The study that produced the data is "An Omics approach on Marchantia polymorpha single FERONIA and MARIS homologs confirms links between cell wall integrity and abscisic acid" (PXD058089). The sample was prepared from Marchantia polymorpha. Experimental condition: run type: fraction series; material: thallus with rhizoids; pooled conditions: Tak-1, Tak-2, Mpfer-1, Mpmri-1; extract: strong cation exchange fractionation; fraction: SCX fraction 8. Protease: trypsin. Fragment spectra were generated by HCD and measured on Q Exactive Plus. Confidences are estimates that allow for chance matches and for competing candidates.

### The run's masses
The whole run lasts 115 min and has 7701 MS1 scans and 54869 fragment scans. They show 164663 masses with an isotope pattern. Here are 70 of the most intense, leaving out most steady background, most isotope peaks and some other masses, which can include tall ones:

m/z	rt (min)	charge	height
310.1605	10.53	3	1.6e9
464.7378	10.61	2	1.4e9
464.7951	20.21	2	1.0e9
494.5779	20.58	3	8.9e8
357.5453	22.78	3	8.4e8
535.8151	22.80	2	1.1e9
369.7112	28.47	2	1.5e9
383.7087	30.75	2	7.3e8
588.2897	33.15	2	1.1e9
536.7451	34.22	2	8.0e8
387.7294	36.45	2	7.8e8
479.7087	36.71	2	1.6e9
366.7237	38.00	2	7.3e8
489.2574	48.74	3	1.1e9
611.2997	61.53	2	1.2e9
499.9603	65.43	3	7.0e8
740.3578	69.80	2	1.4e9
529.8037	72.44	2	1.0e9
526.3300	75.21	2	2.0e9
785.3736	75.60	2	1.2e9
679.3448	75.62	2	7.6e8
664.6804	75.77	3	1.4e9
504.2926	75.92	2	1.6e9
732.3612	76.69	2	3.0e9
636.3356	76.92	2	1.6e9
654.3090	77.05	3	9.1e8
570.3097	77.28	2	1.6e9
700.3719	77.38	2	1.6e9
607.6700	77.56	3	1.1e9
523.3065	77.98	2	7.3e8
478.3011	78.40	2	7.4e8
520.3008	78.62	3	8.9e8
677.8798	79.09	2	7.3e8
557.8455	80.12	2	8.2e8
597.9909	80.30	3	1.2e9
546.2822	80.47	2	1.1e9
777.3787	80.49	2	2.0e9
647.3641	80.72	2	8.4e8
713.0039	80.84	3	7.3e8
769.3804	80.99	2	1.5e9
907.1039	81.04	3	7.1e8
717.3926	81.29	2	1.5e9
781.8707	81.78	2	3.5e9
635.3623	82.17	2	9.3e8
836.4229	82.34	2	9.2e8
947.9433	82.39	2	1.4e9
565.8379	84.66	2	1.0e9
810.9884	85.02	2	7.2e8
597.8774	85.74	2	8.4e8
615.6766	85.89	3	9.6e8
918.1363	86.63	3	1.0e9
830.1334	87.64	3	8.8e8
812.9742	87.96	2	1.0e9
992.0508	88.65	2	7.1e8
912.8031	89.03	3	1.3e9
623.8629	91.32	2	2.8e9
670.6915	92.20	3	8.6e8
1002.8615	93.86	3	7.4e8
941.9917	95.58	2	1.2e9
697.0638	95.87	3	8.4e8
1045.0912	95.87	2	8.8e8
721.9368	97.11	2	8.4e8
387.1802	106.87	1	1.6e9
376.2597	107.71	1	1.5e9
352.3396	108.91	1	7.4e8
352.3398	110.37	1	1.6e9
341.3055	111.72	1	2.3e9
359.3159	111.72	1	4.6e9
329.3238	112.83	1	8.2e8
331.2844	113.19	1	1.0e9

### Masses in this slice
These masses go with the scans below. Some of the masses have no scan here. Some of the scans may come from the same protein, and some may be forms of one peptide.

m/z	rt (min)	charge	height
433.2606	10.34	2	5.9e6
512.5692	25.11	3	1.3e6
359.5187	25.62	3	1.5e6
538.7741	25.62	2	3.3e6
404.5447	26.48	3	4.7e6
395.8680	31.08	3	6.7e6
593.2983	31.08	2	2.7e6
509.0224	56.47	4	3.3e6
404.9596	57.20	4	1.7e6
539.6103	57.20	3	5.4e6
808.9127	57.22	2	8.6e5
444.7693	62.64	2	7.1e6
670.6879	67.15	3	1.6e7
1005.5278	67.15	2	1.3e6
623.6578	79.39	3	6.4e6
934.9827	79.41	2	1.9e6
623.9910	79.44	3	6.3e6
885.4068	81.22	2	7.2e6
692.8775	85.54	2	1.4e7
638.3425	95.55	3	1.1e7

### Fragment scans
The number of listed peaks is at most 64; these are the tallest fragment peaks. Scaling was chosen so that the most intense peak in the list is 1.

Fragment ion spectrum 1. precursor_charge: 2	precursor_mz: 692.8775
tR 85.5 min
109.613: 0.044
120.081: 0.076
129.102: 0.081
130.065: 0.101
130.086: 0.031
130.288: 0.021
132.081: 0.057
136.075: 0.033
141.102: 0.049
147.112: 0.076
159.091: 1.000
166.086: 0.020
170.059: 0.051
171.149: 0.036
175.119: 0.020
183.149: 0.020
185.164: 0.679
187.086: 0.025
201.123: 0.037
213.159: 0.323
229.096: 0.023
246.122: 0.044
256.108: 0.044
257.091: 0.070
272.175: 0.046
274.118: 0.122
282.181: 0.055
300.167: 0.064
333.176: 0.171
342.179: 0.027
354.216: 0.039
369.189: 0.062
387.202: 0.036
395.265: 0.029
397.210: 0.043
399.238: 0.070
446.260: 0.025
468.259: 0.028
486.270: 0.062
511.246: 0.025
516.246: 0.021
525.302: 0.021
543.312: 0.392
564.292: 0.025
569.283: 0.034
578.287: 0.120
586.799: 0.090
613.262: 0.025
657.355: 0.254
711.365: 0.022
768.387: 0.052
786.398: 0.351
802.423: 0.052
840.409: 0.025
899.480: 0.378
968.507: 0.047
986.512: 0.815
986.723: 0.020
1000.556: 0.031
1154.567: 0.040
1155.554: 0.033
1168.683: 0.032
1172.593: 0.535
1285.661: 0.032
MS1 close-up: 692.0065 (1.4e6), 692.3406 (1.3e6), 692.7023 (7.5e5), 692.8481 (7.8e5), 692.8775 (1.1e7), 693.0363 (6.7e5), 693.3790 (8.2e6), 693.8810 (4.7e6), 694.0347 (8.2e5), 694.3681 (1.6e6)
Ion assignments: 147.112 = y1 +K | 333.176 = y3 +GE | 446.260 = y4 +L | 543.312 = y5 +P | 657.355 = y6 +N | 786.398 = y7 +E | 899.480 = y8 +L | 986.512 = y9 +S | 1172.593 = y10 +W | 586.799 = y10²⁺ | 213.159 = b2 +VL | 399.238 = b3 +W | 486.270 = b4 +S | 129.102 = y1-H2O | 130.086 = y1-NH3 | 525.302 = y5-H2O | 768.387 = y7-H2O | 968.507 = y9-H2O | 578.287 = y10-NH3²⁺ | 468.259 = b4-H2O | 185.164 = a2 | 201.123 = internal SL | 246.122 = internal WS-CO | 256.108 = internal WS-H2O | 274.118 = internal WS | 369.189 = internal LWS-H2O | 387.202 = internal LWS | 397.210 = internal PLGE | 516.246 = internal WSLE | 159.091 = Imm-W
Potential peptides:
- VLWSLENPLGEK 0.99
From: DUF3598 domain-containing protein (Mp_3g21680, A0AAF6B3B5)

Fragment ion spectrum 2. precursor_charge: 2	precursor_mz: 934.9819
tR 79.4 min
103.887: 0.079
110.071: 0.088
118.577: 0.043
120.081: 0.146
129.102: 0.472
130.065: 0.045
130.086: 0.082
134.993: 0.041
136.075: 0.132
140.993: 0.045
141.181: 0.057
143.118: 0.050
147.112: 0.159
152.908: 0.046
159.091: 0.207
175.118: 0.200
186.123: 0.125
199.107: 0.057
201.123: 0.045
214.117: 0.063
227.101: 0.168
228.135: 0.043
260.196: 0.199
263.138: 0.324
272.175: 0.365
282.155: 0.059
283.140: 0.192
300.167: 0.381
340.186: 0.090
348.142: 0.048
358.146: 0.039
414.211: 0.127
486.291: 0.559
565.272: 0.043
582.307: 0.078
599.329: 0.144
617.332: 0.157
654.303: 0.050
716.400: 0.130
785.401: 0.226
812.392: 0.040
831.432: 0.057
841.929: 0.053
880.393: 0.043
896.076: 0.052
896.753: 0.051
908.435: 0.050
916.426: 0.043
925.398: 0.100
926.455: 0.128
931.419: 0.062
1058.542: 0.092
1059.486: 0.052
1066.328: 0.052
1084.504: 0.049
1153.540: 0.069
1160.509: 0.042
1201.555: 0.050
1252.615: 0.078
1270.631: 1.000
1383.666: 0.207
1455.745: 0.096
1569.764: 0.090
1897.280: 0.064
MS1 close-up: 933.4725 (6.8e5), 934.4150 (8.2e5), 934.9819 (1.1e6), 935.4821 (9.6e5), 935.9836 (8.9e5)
Ion assignments: 147.112 = y1 +K | 260.196 = y2 +L | 486.291 = y4 +PE | 617.332 = y5 +M | 716.400 = y6 +V | 831.432 = y7 +D | 1058.542 = y9 +NL | 1270.631 = y11 +PD | 1455.745 = y13 +GK | 785.401 = y14²⁺ +N | 841.929 = y15²⁺ +I | 300.167 = b2 +WI | 414.211 = b3 +N | 599.329 = b5 +GK | 1252.615 = b11 | 1383.666 = b12 +M | 129.102 = y1-H2O | 130.086 = y1-NH3 | 282.155 = b2-H2O | 582.307 = b5-NH3 | 908.435 = b8-NH3 | 272.175 = a2 | 926.455 = precursor-NH3²⁺ | 186.123 = internal GK | 199.107 = internal PE-CO | 227.101 = internal PE | 228.135 = internal IN | 340.186 = internal PEL | 654.303 = internal PDNLDV | 159.091 = Imm-W
Potential peptides:
- WINGKPDNLDVMPELK 0.99
From: DUF3598 domain-containing protein (Mp_3g21680, A0AAF6B3B5)

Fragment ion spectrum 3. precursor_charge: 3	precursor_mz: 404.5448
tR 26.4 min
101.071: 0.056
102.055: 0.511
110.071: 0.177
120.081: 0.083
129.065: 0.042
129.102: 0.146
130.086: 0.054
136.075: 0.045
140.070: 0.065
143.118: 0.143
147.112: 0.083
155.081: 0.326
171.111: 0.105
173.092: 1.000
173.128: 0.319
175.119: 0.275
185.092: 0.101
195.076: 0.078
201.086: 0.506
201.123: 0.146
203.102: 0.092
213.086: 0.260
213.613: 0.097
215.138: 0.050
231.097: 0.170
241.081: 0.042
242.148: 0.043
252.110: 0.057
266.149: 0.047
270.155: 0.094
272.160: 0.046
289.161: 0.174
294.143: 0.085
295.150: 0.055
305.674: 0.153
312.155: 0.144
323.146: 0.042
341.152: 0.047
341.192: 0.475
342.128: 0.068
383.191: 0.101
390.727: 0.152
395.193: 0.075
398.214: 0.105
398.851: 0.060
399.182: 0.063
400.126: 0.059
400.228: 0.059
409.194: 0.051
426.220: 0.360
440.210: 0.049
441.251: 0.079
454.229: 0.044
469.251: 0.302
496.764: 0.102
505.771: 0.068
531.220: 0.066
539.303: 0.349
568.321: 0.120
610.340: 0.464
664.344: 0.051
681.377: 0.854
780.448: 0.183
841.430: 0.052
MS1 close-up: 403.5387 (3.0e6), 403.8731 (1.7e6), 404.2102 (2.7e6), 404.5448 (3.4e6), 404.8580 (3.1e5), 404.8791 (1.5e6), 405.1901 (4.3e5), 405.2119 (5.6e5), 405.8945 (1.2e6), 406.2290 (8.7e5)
Ion assignments: 147.112 = y1 +K | 341.192 = y3 +GH | 398.214 = y4 +G | 469.251 = y5 +A | 568.321 = y6 +V | 841.430 = y8 +C(cam)L | 531.220 = b4 | 129.102 = y1-H2O | 130.086 = y1-NH3 | 215.138 = a2 | 101.071 = Imm-Q | 102.055 = Imm-E | 110.071 = Imm-H
Potential peptides:
- IEQC(cam)LVAGGHK 0.90
From: DUF3598 domain-containing protein (Mp_3g21680, A0AAF6B3B5)
Probable co-eluting peptide: AEETVAALHNR (3+, m/z 404.21): 175.119 = y1 | 201.086 = b2 | 289.161 = y2 | 426.220 = y3 | 539.303 = y4 | 610.340 = y5 | 681.377 = y6 | 780.448 = y7

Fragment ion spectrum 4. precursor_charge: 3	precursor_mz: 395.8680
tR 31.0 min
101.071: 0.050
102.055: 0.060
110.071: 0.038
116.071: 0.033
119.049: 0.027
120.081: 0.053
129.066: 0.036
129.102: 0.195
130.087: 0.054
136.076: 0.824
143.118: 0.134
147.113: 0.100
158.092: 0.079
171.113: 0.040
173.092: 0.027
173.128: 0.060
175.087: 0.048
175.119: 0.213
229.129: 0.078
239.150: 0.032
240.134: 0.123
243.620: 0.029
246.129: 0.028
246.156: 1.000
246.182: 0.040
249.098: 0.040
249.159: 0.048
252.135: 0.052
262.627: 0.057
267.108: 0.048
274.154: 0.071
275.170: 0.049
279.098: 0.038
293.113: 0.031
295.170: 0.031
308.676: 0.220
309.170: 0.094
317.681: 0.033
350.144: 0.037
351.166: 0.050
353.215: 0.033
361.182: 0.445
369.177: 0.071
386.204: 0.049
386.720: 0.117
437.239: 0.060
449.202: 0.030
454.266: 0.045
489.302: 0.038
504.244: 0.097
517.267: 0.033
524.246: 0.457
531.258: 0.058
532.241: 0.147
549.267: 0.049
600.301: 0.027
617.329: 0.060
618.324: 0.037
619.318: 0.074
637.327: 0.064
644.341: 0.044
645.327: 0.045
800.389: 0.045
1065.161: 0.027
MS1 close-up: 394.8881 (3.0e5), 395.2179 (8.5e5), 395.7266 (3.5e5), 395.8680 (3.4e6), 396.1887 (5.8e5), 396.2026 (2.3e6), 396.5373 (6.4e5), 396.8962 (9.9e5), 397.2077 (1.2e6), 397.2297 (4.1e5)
Ion assignments: 175.119 = y1 +R | 246.156 = y2 +A | 361.182 = y3 +D | 524.246 = y4 +Y | 262.627 = y4²⁺ | 637.327 = y5 +L | 800.389 = y6 +Y | 386.204 = b3 +QKE | 549.267 = b4 +Y | 158.092 = y1-NH3 | 229.129 = y2-NH3 | 619.318 = y5-H2O | 239.150 = b2-H2O | 240.134 = b2-NH3 | 120.081 = b2-H2O²⁺ | 369.177 = b3-NH3 | 531.258 = b4-H2O | 532.241 = b4-NH3 | 644.341 = b5-H2O | 645.327 = b5-NH3 | 101.071 = a1 | 279.098 = internal YD | 293.113 = internal EY | 102.055 = Imm-E | 136.076 = Imm-Y
Potential peptides:
- QKEYLYDAR 0.99
From: DUF3598 domain-containing protein (Mp_3g21680, A0AAF6B3B5)

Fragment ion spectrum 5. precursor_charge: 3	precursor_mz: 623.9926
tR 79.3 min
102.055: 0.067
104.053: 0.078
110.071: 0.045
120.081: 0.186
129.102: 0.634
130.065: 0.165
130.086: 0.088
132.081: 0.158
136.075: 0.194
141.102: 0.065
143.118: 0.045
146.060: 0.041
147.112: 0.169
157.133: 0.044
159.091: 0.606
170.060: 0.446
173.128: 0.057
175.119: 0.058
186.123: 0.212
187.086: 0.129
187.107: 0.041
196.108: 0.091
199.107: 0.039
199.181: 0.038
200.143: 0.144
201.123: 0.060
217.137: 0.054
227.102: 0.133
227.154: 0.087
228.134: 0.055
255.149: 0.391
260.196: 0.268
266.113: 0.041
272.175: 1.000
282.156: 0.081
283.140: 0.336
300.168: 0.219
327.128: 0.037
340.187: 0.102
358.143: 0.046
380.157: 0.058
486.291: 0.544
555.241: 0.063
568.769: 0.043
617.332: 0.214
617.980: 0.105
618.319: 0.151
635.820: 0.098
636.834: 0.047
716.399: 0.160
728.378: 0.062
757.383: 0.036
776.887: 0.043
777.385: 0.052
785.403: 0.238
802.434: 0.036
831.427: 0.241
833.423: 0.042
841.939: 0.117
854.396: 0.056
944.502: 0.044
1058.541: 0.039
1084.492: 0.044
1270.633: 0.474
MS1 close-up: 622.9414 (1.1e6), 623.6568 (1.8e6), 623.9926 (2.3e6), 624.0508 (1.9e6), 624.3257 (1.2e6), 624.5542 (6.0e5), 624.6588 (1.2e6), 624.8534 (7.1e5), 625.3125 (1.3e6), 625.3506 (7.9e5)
Ion assignments: 147.112 = y1 +K | 260.196 = y2 +L | 486.291 = y4 +PE | 617.332 = y5 +M | 716.399 = y6 +V | 831.427 = y7 +D | 944.502 = y8 +L | 1270.633 = y11 +PDN | 635.820 = y11²⁺ | 728.378 = y13²⁺ +GK | 785.403 = y14²⁺ +N | 841.939 = y15²⁺ +I | 300.168 = b2 +WI | 129.102 = y1-H2O | 130.086 = y1-NH3 | 776.887 = y14-NH3²⁺ | 833.423 = y15-NH3²⁺ | 282.156 = b2-H2O | 568.769 = b10-NH3²⁺ | 272.175 = a2 | 617.980 = precursor-NH3³⁺ | 186.123 = internal GK | 199.107 = internal PE-CO | 227.102 = internal PE | 228.134 = internal IN | 327.128 = internal PDN | 340.187 = internal PEL | 358.143 = internal MPE | 555.241 = internal PDNLD | 102.055 = Imm-E | 104.053 = Imm-M | 159.091 = Imm-W | 618.319 = precursor-NH3³⁺ iso1 | 777.385 = y14-NH3²⁺ iso1
Potential peptides:
- WINGKPDNLDVMPELK via the M+1 peak 0.99
From: DUF3598 domain-containing protein (Mp_3g21680, A0AAF6B3B5)

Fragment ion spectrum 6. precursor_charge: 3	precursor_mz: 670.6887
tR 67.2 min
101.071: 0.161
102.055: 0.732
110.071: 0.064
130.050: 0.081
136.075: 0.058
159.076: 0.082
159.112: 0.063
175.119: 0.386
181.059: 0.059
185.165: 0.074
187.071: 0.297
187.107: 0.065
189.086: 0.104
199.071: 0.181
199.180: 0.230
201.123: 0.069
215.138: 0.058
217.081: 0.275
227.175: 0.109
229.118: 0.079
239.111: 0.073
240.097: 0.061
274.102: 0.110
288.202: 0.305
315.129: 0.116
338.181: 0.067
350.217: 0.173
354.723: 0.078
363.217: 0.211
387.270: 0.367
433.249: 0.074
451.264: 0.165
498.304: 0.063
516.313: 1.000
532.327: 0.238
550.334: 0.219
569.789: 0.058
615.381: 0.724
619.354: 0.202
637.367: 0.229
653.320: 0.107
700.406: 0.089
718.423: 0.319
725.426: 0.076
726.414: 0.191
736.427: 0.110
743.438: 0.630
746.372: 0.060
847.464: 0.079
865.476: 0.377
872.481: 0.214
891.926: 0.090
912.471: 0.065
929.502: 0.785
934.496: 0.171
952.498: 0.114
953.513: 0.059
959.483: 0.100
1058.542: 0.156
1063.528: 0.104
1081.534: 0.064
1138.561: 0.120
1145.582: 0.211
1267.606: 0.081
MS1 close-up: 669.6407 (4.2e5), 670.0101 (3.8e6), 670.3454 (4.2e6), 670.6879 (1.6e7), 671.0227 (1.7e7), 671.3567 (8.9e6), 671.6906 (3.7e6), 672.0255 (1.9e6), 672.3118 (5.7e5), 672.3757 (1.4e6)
Ion assignments: 175.119 = y1 +R | 288.202 = y2 +L | 387.270 = y3 +V | 516.313 = y4 +E | 615.381 = y5 +V | 743.438 = y6 +Q | 872.481 = y7 +E | 929.502 = y8 +G | 1058.542 = y9 +E | 1145.582 = y10 +S | 350.217 = b3 +IVH | 451.264 = b4 +T | 550.334 = b5 +V | 637.367 = b6 +S | 736.427 = b7 +V | 865.476 = b8 +E | 952.498 = b9 +S | 1138.561 = b11 +EG | 569.789 = b11²⁺ | 1267.606 = b12 +E | 498.304 = y4-H2O | 725.426 = y6-H2O | 726.414 = y6-NH3 | 363.217 = y6-H2O²⁺ | 912.471 = y8-NH3 | 532.327 = b5-H2O | 619.354 = b6-H2O | 718.423 = b7-H2O | 847.464 = b8-H2O | 934.496 = b9-H2O | 1063.528 = b10-H2O | 185.165 = a2 | 159.076 = internal EG-CO | 159.112 = internal VS-CO | 187.071 = internal EG | 187.107 = internal VS | 189.086 = internal ES-CO | 199.071 = internal ES-H2O | 201.123 = internal TV | 217.081 = internal ES | 229.118 = internal VE | 239.111 = internal HT | 274.102 = internal SEG | 315.129 = internal GEQ | 338.181 = internal VHT | 101.071 = Imm-Q | 102.055 = Imm-E | 110.071 = Imm-H
Potential peptides:
- IVHTVSVESEGEQVEVLR 0.99
From: DUF3598 domain-containing protein (Mp_3g21680, A0AAF6B3B5)

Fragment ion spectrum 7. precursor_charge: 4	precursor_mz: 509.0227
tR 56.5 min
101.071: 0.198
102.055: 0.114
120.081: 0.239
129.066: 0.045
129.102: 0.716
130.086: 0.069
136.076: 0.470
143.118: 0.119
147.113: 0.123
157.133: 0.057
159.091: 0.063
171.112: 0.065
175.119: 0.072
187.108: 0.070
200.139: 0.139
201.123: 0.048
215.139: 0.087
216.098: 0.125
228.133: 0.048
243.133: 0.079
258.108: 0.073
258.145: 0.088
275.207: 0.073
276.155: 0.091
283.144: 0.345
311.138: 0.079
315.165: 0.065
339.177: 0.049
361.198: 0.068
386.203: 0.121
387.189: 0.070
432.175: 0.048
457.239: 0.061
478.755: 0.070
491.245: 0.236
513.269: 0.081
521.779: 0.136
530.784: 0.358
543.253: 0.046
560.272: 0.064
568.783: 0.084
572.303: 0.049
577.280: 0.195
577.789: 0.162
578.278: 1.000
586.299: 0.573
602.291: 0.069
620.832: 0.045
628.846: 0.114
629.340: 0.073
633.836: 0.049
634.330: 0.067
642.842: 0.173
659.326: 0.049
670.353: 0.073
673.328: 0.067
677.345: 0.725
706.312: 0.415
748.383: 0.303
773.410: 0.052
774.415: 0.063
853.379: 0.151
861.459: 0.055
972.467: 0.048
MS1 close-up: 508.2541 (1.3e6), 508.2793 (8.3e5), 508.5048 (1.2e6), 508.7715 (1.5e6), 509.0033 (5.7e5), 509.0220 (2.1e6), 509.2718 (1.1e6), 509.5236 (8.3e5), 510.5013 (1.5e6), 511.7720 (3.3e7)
Ion assignments: -
Potential peptides: none found

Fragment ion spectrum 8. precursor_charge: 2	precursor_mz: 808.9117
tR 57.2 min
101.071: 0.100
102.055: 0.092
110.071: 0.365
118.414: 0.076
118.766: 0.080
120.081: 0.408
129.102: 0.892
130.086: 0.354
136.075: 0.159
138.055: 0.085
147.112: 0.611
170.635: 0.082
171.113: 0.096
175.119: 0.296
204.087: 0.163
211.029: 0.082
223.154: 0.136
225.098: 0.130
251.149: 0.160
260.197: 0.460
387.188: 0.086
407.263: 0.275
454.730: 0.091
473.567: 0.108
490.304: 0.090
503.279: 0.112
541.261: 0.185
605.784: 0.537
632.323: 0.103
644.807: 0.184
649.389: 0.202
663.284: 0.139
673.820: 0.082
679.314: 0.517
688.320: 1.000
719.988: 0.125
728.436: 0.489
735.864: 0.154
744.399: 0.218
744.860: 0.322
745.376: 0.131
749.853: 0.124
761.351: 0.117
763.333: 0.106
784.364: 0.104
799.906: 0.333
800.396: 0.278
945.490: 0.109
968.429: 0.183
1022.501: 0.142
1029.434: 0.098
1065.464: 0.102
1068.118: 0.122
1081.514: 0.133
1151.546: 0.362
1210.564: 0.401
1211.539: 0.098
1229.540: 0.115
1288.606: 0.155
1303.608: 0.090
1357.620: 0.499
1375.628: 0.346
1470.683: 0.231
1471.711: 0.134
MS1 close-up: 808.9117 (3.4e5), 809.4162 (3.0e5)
Ion assignments: 147.112 = y1 +K | 260.197 = y2 +L | 407.263 = y3 +F | 649.389 = y5 +LE | 1022.501 = y8 +EED | 1151.546 = y9 +E | 1288.606 = y10 +H | 644.807 = y10²⁺ | 1375.628 = y11 +S | 688.320 = y11²⁺ | 744.860 = y12²⁺ +I | 968.429 = b8 | 1081.514 = b9 +L | 541.261 = b9²⁺ | 1210.564 = b10 +E | 605.784 = b10²⁺ | 1357.620 = b11 +F | 679.314 = b11²⁺ | 1470.683 = b12 +L | 735.864 = b12²⁺ | 129.102 = y1-H2O | 130.086 = y1-NH3 | 1471.711 = y12-NH3 | 799.906 = precursor-H2O²⁺ | 800.396 = precursor-NH3²⁺ | 225.098 = internal SH | 102.055 = Imm-E | 110.071 = Imm-H | 120.081 = Imm-F
Potential peptides:
- KISHEEEDLEFLK 0.99
From: DUF3598 domain-containing protein (Mp_3g21680, A0AAF6B3B5)

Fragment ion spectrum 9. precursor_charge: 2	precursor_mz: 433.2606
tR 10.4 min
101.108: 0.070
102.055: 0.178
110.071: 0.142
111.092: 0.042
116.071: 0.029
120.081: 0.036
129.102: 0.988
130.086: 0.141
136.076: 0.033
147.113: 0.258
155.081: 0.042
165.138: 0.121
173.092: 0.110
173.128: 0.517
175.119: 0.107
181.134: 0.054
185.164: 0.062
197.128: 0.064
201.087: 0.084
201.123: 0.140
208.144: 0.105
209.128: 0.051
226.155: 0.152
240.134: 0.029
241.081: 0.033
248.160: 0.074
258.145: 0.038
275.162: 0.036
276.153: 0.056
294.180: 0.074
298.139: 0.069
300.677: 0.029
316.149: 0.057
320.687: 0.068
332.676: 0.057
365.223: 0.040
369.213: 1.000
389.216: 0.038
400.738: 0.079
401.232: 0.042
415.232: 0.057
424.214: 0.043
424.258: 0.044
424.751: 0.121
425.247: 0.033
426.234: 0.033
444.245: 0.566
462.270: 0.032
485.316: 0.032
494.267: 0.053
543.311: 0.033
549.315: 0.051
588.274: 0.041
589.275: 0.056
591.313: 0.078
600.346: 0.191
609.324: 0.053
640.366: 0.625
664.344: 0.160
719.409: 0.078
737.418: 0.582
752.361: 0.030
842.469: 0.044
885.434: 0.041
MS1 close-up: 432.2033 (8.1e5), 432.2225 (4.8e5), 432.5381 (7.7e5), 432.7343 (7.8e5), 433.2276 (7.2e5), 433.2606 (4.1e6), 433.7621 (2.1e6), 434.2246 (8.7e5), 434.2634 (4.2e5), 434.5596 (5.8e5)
Ion assignments: 147.113 = y1 +K | 276.153 = y2 +E | 444.245 = y4 +PA | 543.311 = y5 +V | 640.366 = y6 +P | 320.687 = y6²⁺ | 737.418 = y7 +P | 369.213 = y7²⁺ | 226.155 = b2 +KP | 719.409 = b7 | 129.102 = y1-H2O | 130.086 = y1-NH3 | 258.145 = y2-H2O | 426.234 = y4-H2O | 208.144 = b2-H2O | 209.128 = b2-NH3 | 101.108 = a1 | 424.258 = precursor-H2O²⁺ | 424.751 = precursor-NH3²⁺ | 173.092 = internal AE-CO | 197.128 = internal PV | 201.087 = internal AE | 294.180 = internal PPV | 298.139 = internal PAE | 462.270 = internal PPVPA | 591.313 = internal PPVPAE | 102.055 = Imm-E
Potential peptides:
- KPPVPAEK 0.99
From: DUF3598 domain-containing protein (Mp_3g21680, A0AAF6B3B5)

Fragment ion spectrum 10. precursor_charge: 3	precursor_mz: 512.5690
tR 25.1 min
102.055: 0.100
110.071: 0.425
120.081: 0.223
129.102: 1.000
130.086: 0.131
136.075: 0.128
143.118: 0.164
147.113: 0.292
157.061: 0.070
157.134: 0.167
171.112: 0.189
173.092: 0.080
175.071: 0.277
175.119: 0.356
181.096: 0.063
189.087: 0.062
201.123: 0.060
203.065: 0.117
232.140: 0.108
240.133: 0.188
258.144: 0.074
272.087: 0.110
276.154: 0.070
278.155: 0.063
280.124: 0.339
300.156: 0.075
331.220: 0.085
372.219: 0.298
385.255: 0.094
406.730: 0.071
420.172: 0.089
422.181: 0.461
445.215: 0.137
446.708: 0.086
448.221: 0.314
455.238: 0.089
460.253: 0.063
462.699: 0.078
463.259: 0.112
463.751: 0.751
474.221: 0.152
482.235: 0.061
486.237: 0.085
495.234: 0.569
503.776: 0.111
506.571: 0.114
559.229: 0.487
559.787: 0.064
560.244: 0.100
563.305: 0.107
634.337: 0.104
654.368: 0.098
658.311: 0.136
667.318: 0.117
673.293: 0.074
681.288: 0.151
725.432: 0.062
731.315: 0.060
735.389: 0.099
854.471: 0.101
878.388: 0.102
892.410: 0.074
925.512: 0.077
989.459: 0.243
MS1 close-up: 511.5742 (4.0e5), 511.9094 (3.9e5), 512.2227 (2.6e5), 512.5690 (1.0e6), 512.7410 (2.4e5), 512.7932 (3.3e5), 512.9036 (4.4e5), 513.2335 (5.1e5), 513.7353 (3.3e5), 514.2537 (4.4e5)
Ion assignments: 175.119 = y1 +R | 422.181 = y3 +SC(cam) | 280.124 = y4²⁺ +H | 658.311 = y5 +V | 892.410 = y7 +SF | 446.708 = y7²⁺ | 989.459 = y8 +P | 495.234 = y8²⁺ | 667.318 = y11²⁺ +SEK | 445.215 = y11³⁺ | 203.065 = b2 +DS | 731.315 = b7 | 878.388 = b8 +F | 681.288 = b12²⁺ | 272.087 = b3-H2O | 175.071 = a2 | 240.133 = internal EK-H2O | 258.144 = internal EK | 460.253 = internal KPSF | 102.055 = Imm-E | 110.071 = Imm-H | 120.081 = Imm-F
Potential peptides:
- DSSEKPSFVHSC(cam)R 0.99
From: DUF3598 domain-containing protein (Mp_3g21680, A0AAF6B3B5)

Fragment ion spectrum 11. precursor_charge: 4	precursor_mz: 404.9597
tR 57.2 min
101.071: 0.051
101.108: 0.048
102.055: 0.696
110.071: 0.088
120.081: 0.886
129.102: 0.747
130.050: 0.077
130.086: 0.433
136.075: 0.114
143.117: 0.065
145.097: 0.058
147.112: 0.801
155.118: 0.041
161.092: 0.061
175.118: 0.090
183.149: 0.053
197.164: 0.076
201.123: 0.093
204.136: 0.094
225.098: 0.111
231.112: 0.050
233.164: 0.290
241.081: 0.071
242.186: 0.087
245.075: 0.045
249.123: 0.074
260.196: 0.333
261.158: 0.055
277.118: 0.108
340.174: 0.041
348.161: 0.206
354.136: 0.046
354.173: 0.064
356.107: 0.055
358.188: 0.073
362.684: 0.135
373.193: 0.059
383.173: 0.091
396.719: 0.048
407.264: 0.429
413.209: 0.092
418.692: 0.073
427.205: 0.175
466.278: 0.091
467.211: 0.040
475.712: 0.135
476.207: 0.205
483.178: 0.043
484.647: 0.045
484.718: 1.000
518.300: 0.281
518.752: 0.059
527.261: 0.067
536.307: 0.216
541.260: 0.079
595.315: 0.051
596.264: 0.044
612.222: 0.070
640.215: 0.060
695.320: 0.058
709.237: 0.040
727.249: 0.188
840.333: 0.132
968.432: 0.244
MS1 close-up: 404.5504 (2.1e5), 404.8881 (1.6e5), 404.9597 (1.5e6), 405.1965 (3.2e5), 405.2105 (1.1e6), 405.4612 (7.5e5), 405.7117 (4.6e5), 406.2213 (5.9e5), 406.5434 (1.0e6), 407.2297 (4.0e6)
Same neutral mass as scan 8, at another charge and at about the same time. Shared peaks include scan 8's b8, b9²⁺, y1, y2 and y3.
Ion assignments: 147.112 = y1 +K | 260.196 = y2 +L | 407.264 = y3 +F | 204.136 = y3²⁺ | 536.307 = y4 +E | 242.186 = b2 +KI | 466.278 = b4 +SH | 595.315 = b5 +E | 362.684 = b6²⁺ +E | 427.205 = b7²⁺ +E | 968.432 = b8 +D | 484.718 = b8²⁺ | 541.260 = b9²⁺ +L | 129.102 = y1-H2O | 130.086 = y1-NH3 | 518.300 = y4-H2O | 354.173 = b6-NH3²⁺ | 418.692 = b7-NH3²⁺ | 475.712 = b8-H2O²⁺ | 476.207 = b8-NH3²⁺ | 101.108 = a1 | 201.123 = internal IS | 225.098 = internal SH | 233.164 = internal FL-CO | 245.075 = internal ED | 249.123 = internal EF-CO | 261.158 = internal FL | 277.118 = internal EF | 102.055 = Imm-E | 110.071 = Imm-H | 120.081 = Imm-F
Potential peptides:
- KISHEEEDLEFLK 0.99
From: DUF3598 domain-containing protein (Mp_3g21680, A0AAF6B3B5)

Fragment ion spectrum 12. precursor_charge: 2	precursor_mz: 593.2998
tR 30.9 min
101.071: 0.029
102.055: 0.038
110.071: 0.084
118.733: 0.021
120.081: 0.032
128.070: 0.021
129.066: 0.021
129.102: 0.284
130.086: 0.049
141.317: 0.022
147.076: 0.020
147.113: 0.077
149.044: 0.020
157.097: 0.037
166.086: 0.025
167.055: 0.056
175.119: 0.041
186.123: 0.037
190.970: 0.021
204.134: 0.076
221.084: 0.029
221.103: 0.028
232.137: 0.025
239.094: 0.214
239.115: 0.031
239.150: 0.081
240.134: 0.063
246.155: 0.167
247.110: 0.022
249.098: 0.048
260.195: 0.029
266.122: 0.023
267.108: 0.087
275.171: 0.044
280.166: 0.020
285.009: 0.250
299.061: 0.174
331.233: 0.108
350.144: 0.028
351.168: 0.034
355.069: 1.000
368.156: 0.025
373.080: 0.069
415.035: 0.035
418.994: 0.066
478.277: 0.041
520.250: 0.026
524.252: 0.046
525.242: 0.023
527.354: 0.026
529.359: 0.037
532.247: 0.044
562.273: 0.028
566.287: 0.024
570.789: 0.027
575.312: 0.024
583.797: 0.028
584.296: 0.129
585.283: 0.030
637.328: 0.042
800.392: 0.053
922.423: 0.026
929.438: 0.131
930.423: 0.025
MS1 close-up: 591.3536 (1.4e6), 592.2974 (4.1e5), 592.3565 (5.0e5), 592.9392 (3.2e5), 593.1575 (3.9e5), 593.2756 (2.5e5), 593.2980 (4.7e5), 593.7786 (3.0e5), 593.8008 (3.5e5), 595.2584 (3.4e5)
The same neutral mass as scan 4, in a different charge state and at about the same time. Recurring here: that scan's y1, y2, y4, y5 and y6.
Ion assignments: 175.119 = y1 +R | 246.155 = y2 +A | 524.252 = y4 +YD | 637.328 = y5 +L | 800.392 = y6 +Y | 929.438 = y7 +E | 239.150 = b2-H2O | 240.134 = b2-NH3 | 532.247 = b4-NH3 | 922.423 = b7-H2O | 101.071 = a1 | 584.296 = precursor-H2O²⁺ | 102.055 = Imm-E
Potential peptides:
- QKEYLYDAR 0.99
From: DUF3598 domain-containing protein (Mp_3g21680, A0AAF6B3B5)

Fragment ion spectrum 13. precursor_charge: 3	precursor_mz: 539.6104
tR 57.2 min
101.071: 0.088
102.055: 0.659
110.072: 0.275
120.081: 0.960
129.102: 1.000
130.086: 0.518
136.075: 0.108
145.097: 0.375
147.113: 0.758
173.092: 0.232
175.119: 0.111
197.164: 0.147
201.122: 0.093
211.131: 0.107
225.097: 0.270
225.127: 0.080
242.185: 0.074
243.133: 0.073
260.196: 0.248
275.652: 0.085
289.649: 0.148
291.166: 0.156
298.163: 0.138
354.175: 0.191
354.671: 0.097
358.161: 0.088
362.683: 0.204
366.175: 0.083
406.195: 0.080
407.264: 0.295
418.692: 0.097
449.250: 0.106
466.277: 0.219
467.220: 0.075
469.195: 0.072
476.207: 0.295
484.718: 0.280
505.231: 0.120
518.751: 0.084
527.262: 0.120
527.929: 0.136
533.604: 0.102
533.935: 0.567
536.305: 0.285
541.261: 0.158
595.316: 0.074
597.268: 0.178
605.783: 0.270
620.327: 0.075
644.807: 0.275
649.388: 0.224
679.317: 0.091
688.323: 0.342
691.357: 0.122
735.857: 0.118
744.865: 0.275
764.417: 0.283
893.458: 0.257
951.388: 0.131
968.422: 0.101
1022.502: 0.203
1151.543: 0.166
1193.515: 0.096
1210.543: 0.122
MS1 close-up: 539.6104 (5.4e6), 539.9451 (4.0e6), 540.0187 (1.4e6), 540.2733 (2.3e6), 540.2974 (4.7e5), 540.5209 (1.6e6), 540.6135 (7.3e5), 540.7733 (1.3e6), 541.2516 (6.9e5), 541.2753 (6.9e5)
The same neutral mass as scan 11, in a different charge state and at about the same time. Recurring here: that scan's b6²⁺, b8, b8²⁺, b9²⁺, y1, y2, y3 and y4.
Ion assignments: 147.113 = y1 +K | 260.196 = y2 +L | 407.264 = y3 +F | 536.305 = y4 +E | 649.388 = y5 +L | 764.417 = y6 +D | 893.458 = y7 +E | 1022.502 = y8 +E | 1151.543 = y9 +E | 644.807 = y10²⁺ +H | 688.323 = y11²⁺ +S | 744.865 = y12²⁺ +I | 242.185 = b2 +KI | 466.277 = b4 +SH | 595.316 = b5 +E | 298.163 = b5²⁺ | 362.683 = b6²⁺ +E | 968.422 = b8 +ED | 484.718 = b8²⁺ | 541.261 = b9²⁺ +L | 1210.543 = b10 +E | 605.783 = b10²⁺ | 679.317 = b11²⁺ +F | 735.857 = b12²⁺ +L | 129.102 = y1-H2O | 130.086 = y1-NH3 | 449.250 = b4-NH3 | 225.127 = b4-NH3²⁺ | 289.649 = b5-NH3²⁺ | 354.175 = b6-NH3²⁺ | 418.692 = b7-NH3²⁺ | 476.207 = b8-NH3²⁺ | 597.268 = b10-NH3²⁺ | 533.604 = precursor-H2O³⁺ | 533.935 = precursor-NH3³⁺ | 201.122 = internal IS | 225.097 = internal SH | 243.133 = internal LE | 358.161 = internal EDL | 505.231 = internal DLEF | 102.055 = Imm-E | 110.072 = Imm-H | 120.081 = Imm-F
Potential peptides:
- KISHEEEDLEFLK 0.99
From: DUF3598 domain-containing protein (Mp_3g21680, A0AAF6B3B5)

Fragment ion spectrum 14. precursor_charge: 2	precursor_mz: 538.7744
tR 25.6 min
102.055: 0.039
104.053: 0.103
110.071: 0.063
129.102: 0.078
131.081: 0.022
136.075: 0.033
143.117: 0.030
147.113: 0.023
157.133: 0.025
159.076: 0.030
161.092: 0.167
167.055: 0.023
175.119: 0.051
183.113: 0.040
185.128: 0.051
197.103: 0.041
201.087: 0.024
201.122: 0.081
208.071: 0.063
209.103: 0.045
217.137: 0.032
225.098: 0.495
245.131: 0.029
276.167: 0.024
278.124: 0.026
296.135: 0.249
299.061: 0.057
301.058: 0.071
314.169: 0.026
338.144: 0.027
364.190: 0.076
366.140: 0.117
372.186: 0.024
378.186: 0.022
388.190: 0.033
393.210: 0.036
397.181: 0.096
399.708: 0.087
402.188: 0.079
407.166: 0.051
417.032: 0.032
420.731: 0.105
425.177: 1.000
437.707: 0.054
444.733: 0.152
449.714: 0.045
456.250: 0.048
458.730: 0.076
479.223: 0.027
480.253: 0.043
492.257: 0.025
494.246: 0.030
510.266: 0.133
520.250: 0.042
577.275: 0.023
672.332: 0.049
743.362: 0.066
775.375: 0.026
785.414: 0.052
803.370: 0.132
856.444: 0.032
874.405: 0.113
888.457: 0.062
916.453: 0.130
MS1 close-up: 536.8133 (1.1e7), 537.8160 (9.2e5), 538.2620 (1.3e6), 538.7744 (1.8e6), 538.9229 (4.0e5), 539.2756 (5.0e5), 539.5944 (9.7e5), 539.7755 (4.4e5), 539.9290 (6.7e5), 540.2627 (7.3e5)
Ion assignments: 161.092 = y2 +AA | 672.332 = b5 | 803.370 = b6 +M | 402.188 = b6²⁺ | 916.453 = b7 +L | 458.730 = b7²⁺ | 494.246 = b8²⁺ +A | 775.375 = a6 | 888.457 = a7 | 102.055 = Imm-E | 104.053 = Imm-M
Potential peptides:
- RKEEEMLAA 0.90
From: Uncharacterized protein (AXG93_2175s1180, A0A176W800)

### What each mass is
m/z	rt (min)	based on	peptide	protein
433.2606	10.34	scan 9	KPPVPAEK	DUF3598 domain-containing protein (A0AAF6B3B5)
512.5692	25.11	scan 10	DSSEKPSFVHSC(cam)R	DUF3598 domain-containing protein (A0AAF6B3B5)
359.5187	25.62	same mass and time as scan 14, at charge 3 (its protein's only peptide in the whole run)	RKEEEMLAA	Uncharacterized protein (A0A176W800) (rests on one peptide)
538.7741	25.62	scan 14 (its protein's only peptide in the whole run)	RKEEEMLAA	Uncharacterized protein (A0A176W800) (rests on one peptide)
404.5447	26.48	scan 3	IEQC(cam)LVAGGHK	DUF3598 domain-containing protein (A0AAF6B3B5)
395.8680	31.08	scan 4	QKEYLYDAR	DUF3598 domain-containing protein (A0AAF6B3B5)
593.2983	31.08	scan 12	QKEYLYDAR	DUF3598 domain-containing protein (A0AAF6B3B5)
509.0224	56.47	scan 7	unassigned	-
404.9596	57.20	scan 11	KISHEEEDLEFLK	DUF3598 domain-containing protein (A0AAF6B3B5)
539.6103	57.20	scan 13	KISHEEEDLEFLK	DUF3598 domain-containing protein (A0AAF6B3B5)
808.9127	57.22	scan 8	KISHEEEDLEFLK	DUF3598 domain-containing protein (A0AAF6B3B5)
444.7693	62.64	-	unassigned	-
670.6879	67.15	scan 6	IVHTVSVESEGEQVEVLR	DUF3598 domain-containing protein (A0AAF6B3B5)
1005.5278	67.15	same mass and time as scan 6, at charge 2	IVHTVSVESEGEQVEVLR	DUF3598 domain-containing protein (A0AAF6B3B5)
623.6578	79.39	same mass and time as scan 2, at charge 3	WINGKPDNLDVMPELK	DUF3598 domain-containing protein (A0AAF6B3B5)
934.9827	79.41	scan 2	WINGKPDNLDVMPELK	DUF3598 domain-containing protein (A0AAF6B3B5)
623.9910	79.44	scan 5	WINGKPDNLDVMPELK via the M+1 peak	DUF3598 domain-containing protein (A0AAF6B3B5)
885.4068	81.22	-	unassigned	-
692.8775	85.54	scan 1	VLWSLENPLGEK	DUF3598 domain-containing protein (A0AAF6B3B5)
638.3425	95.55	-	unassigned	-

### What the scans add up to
- Scans 1, 2, 3, 4, 5, 6, 8, 9, 10, 11, 12 and 13: 8 peptides of DUF3598 domain-containing protein (Mp_3g21680, A0AAF6B3B5). These scans cover residues 163-183, 241-249, 277-288, 369-384, 511-521, 525-542 and 600-612 of its 708 residues.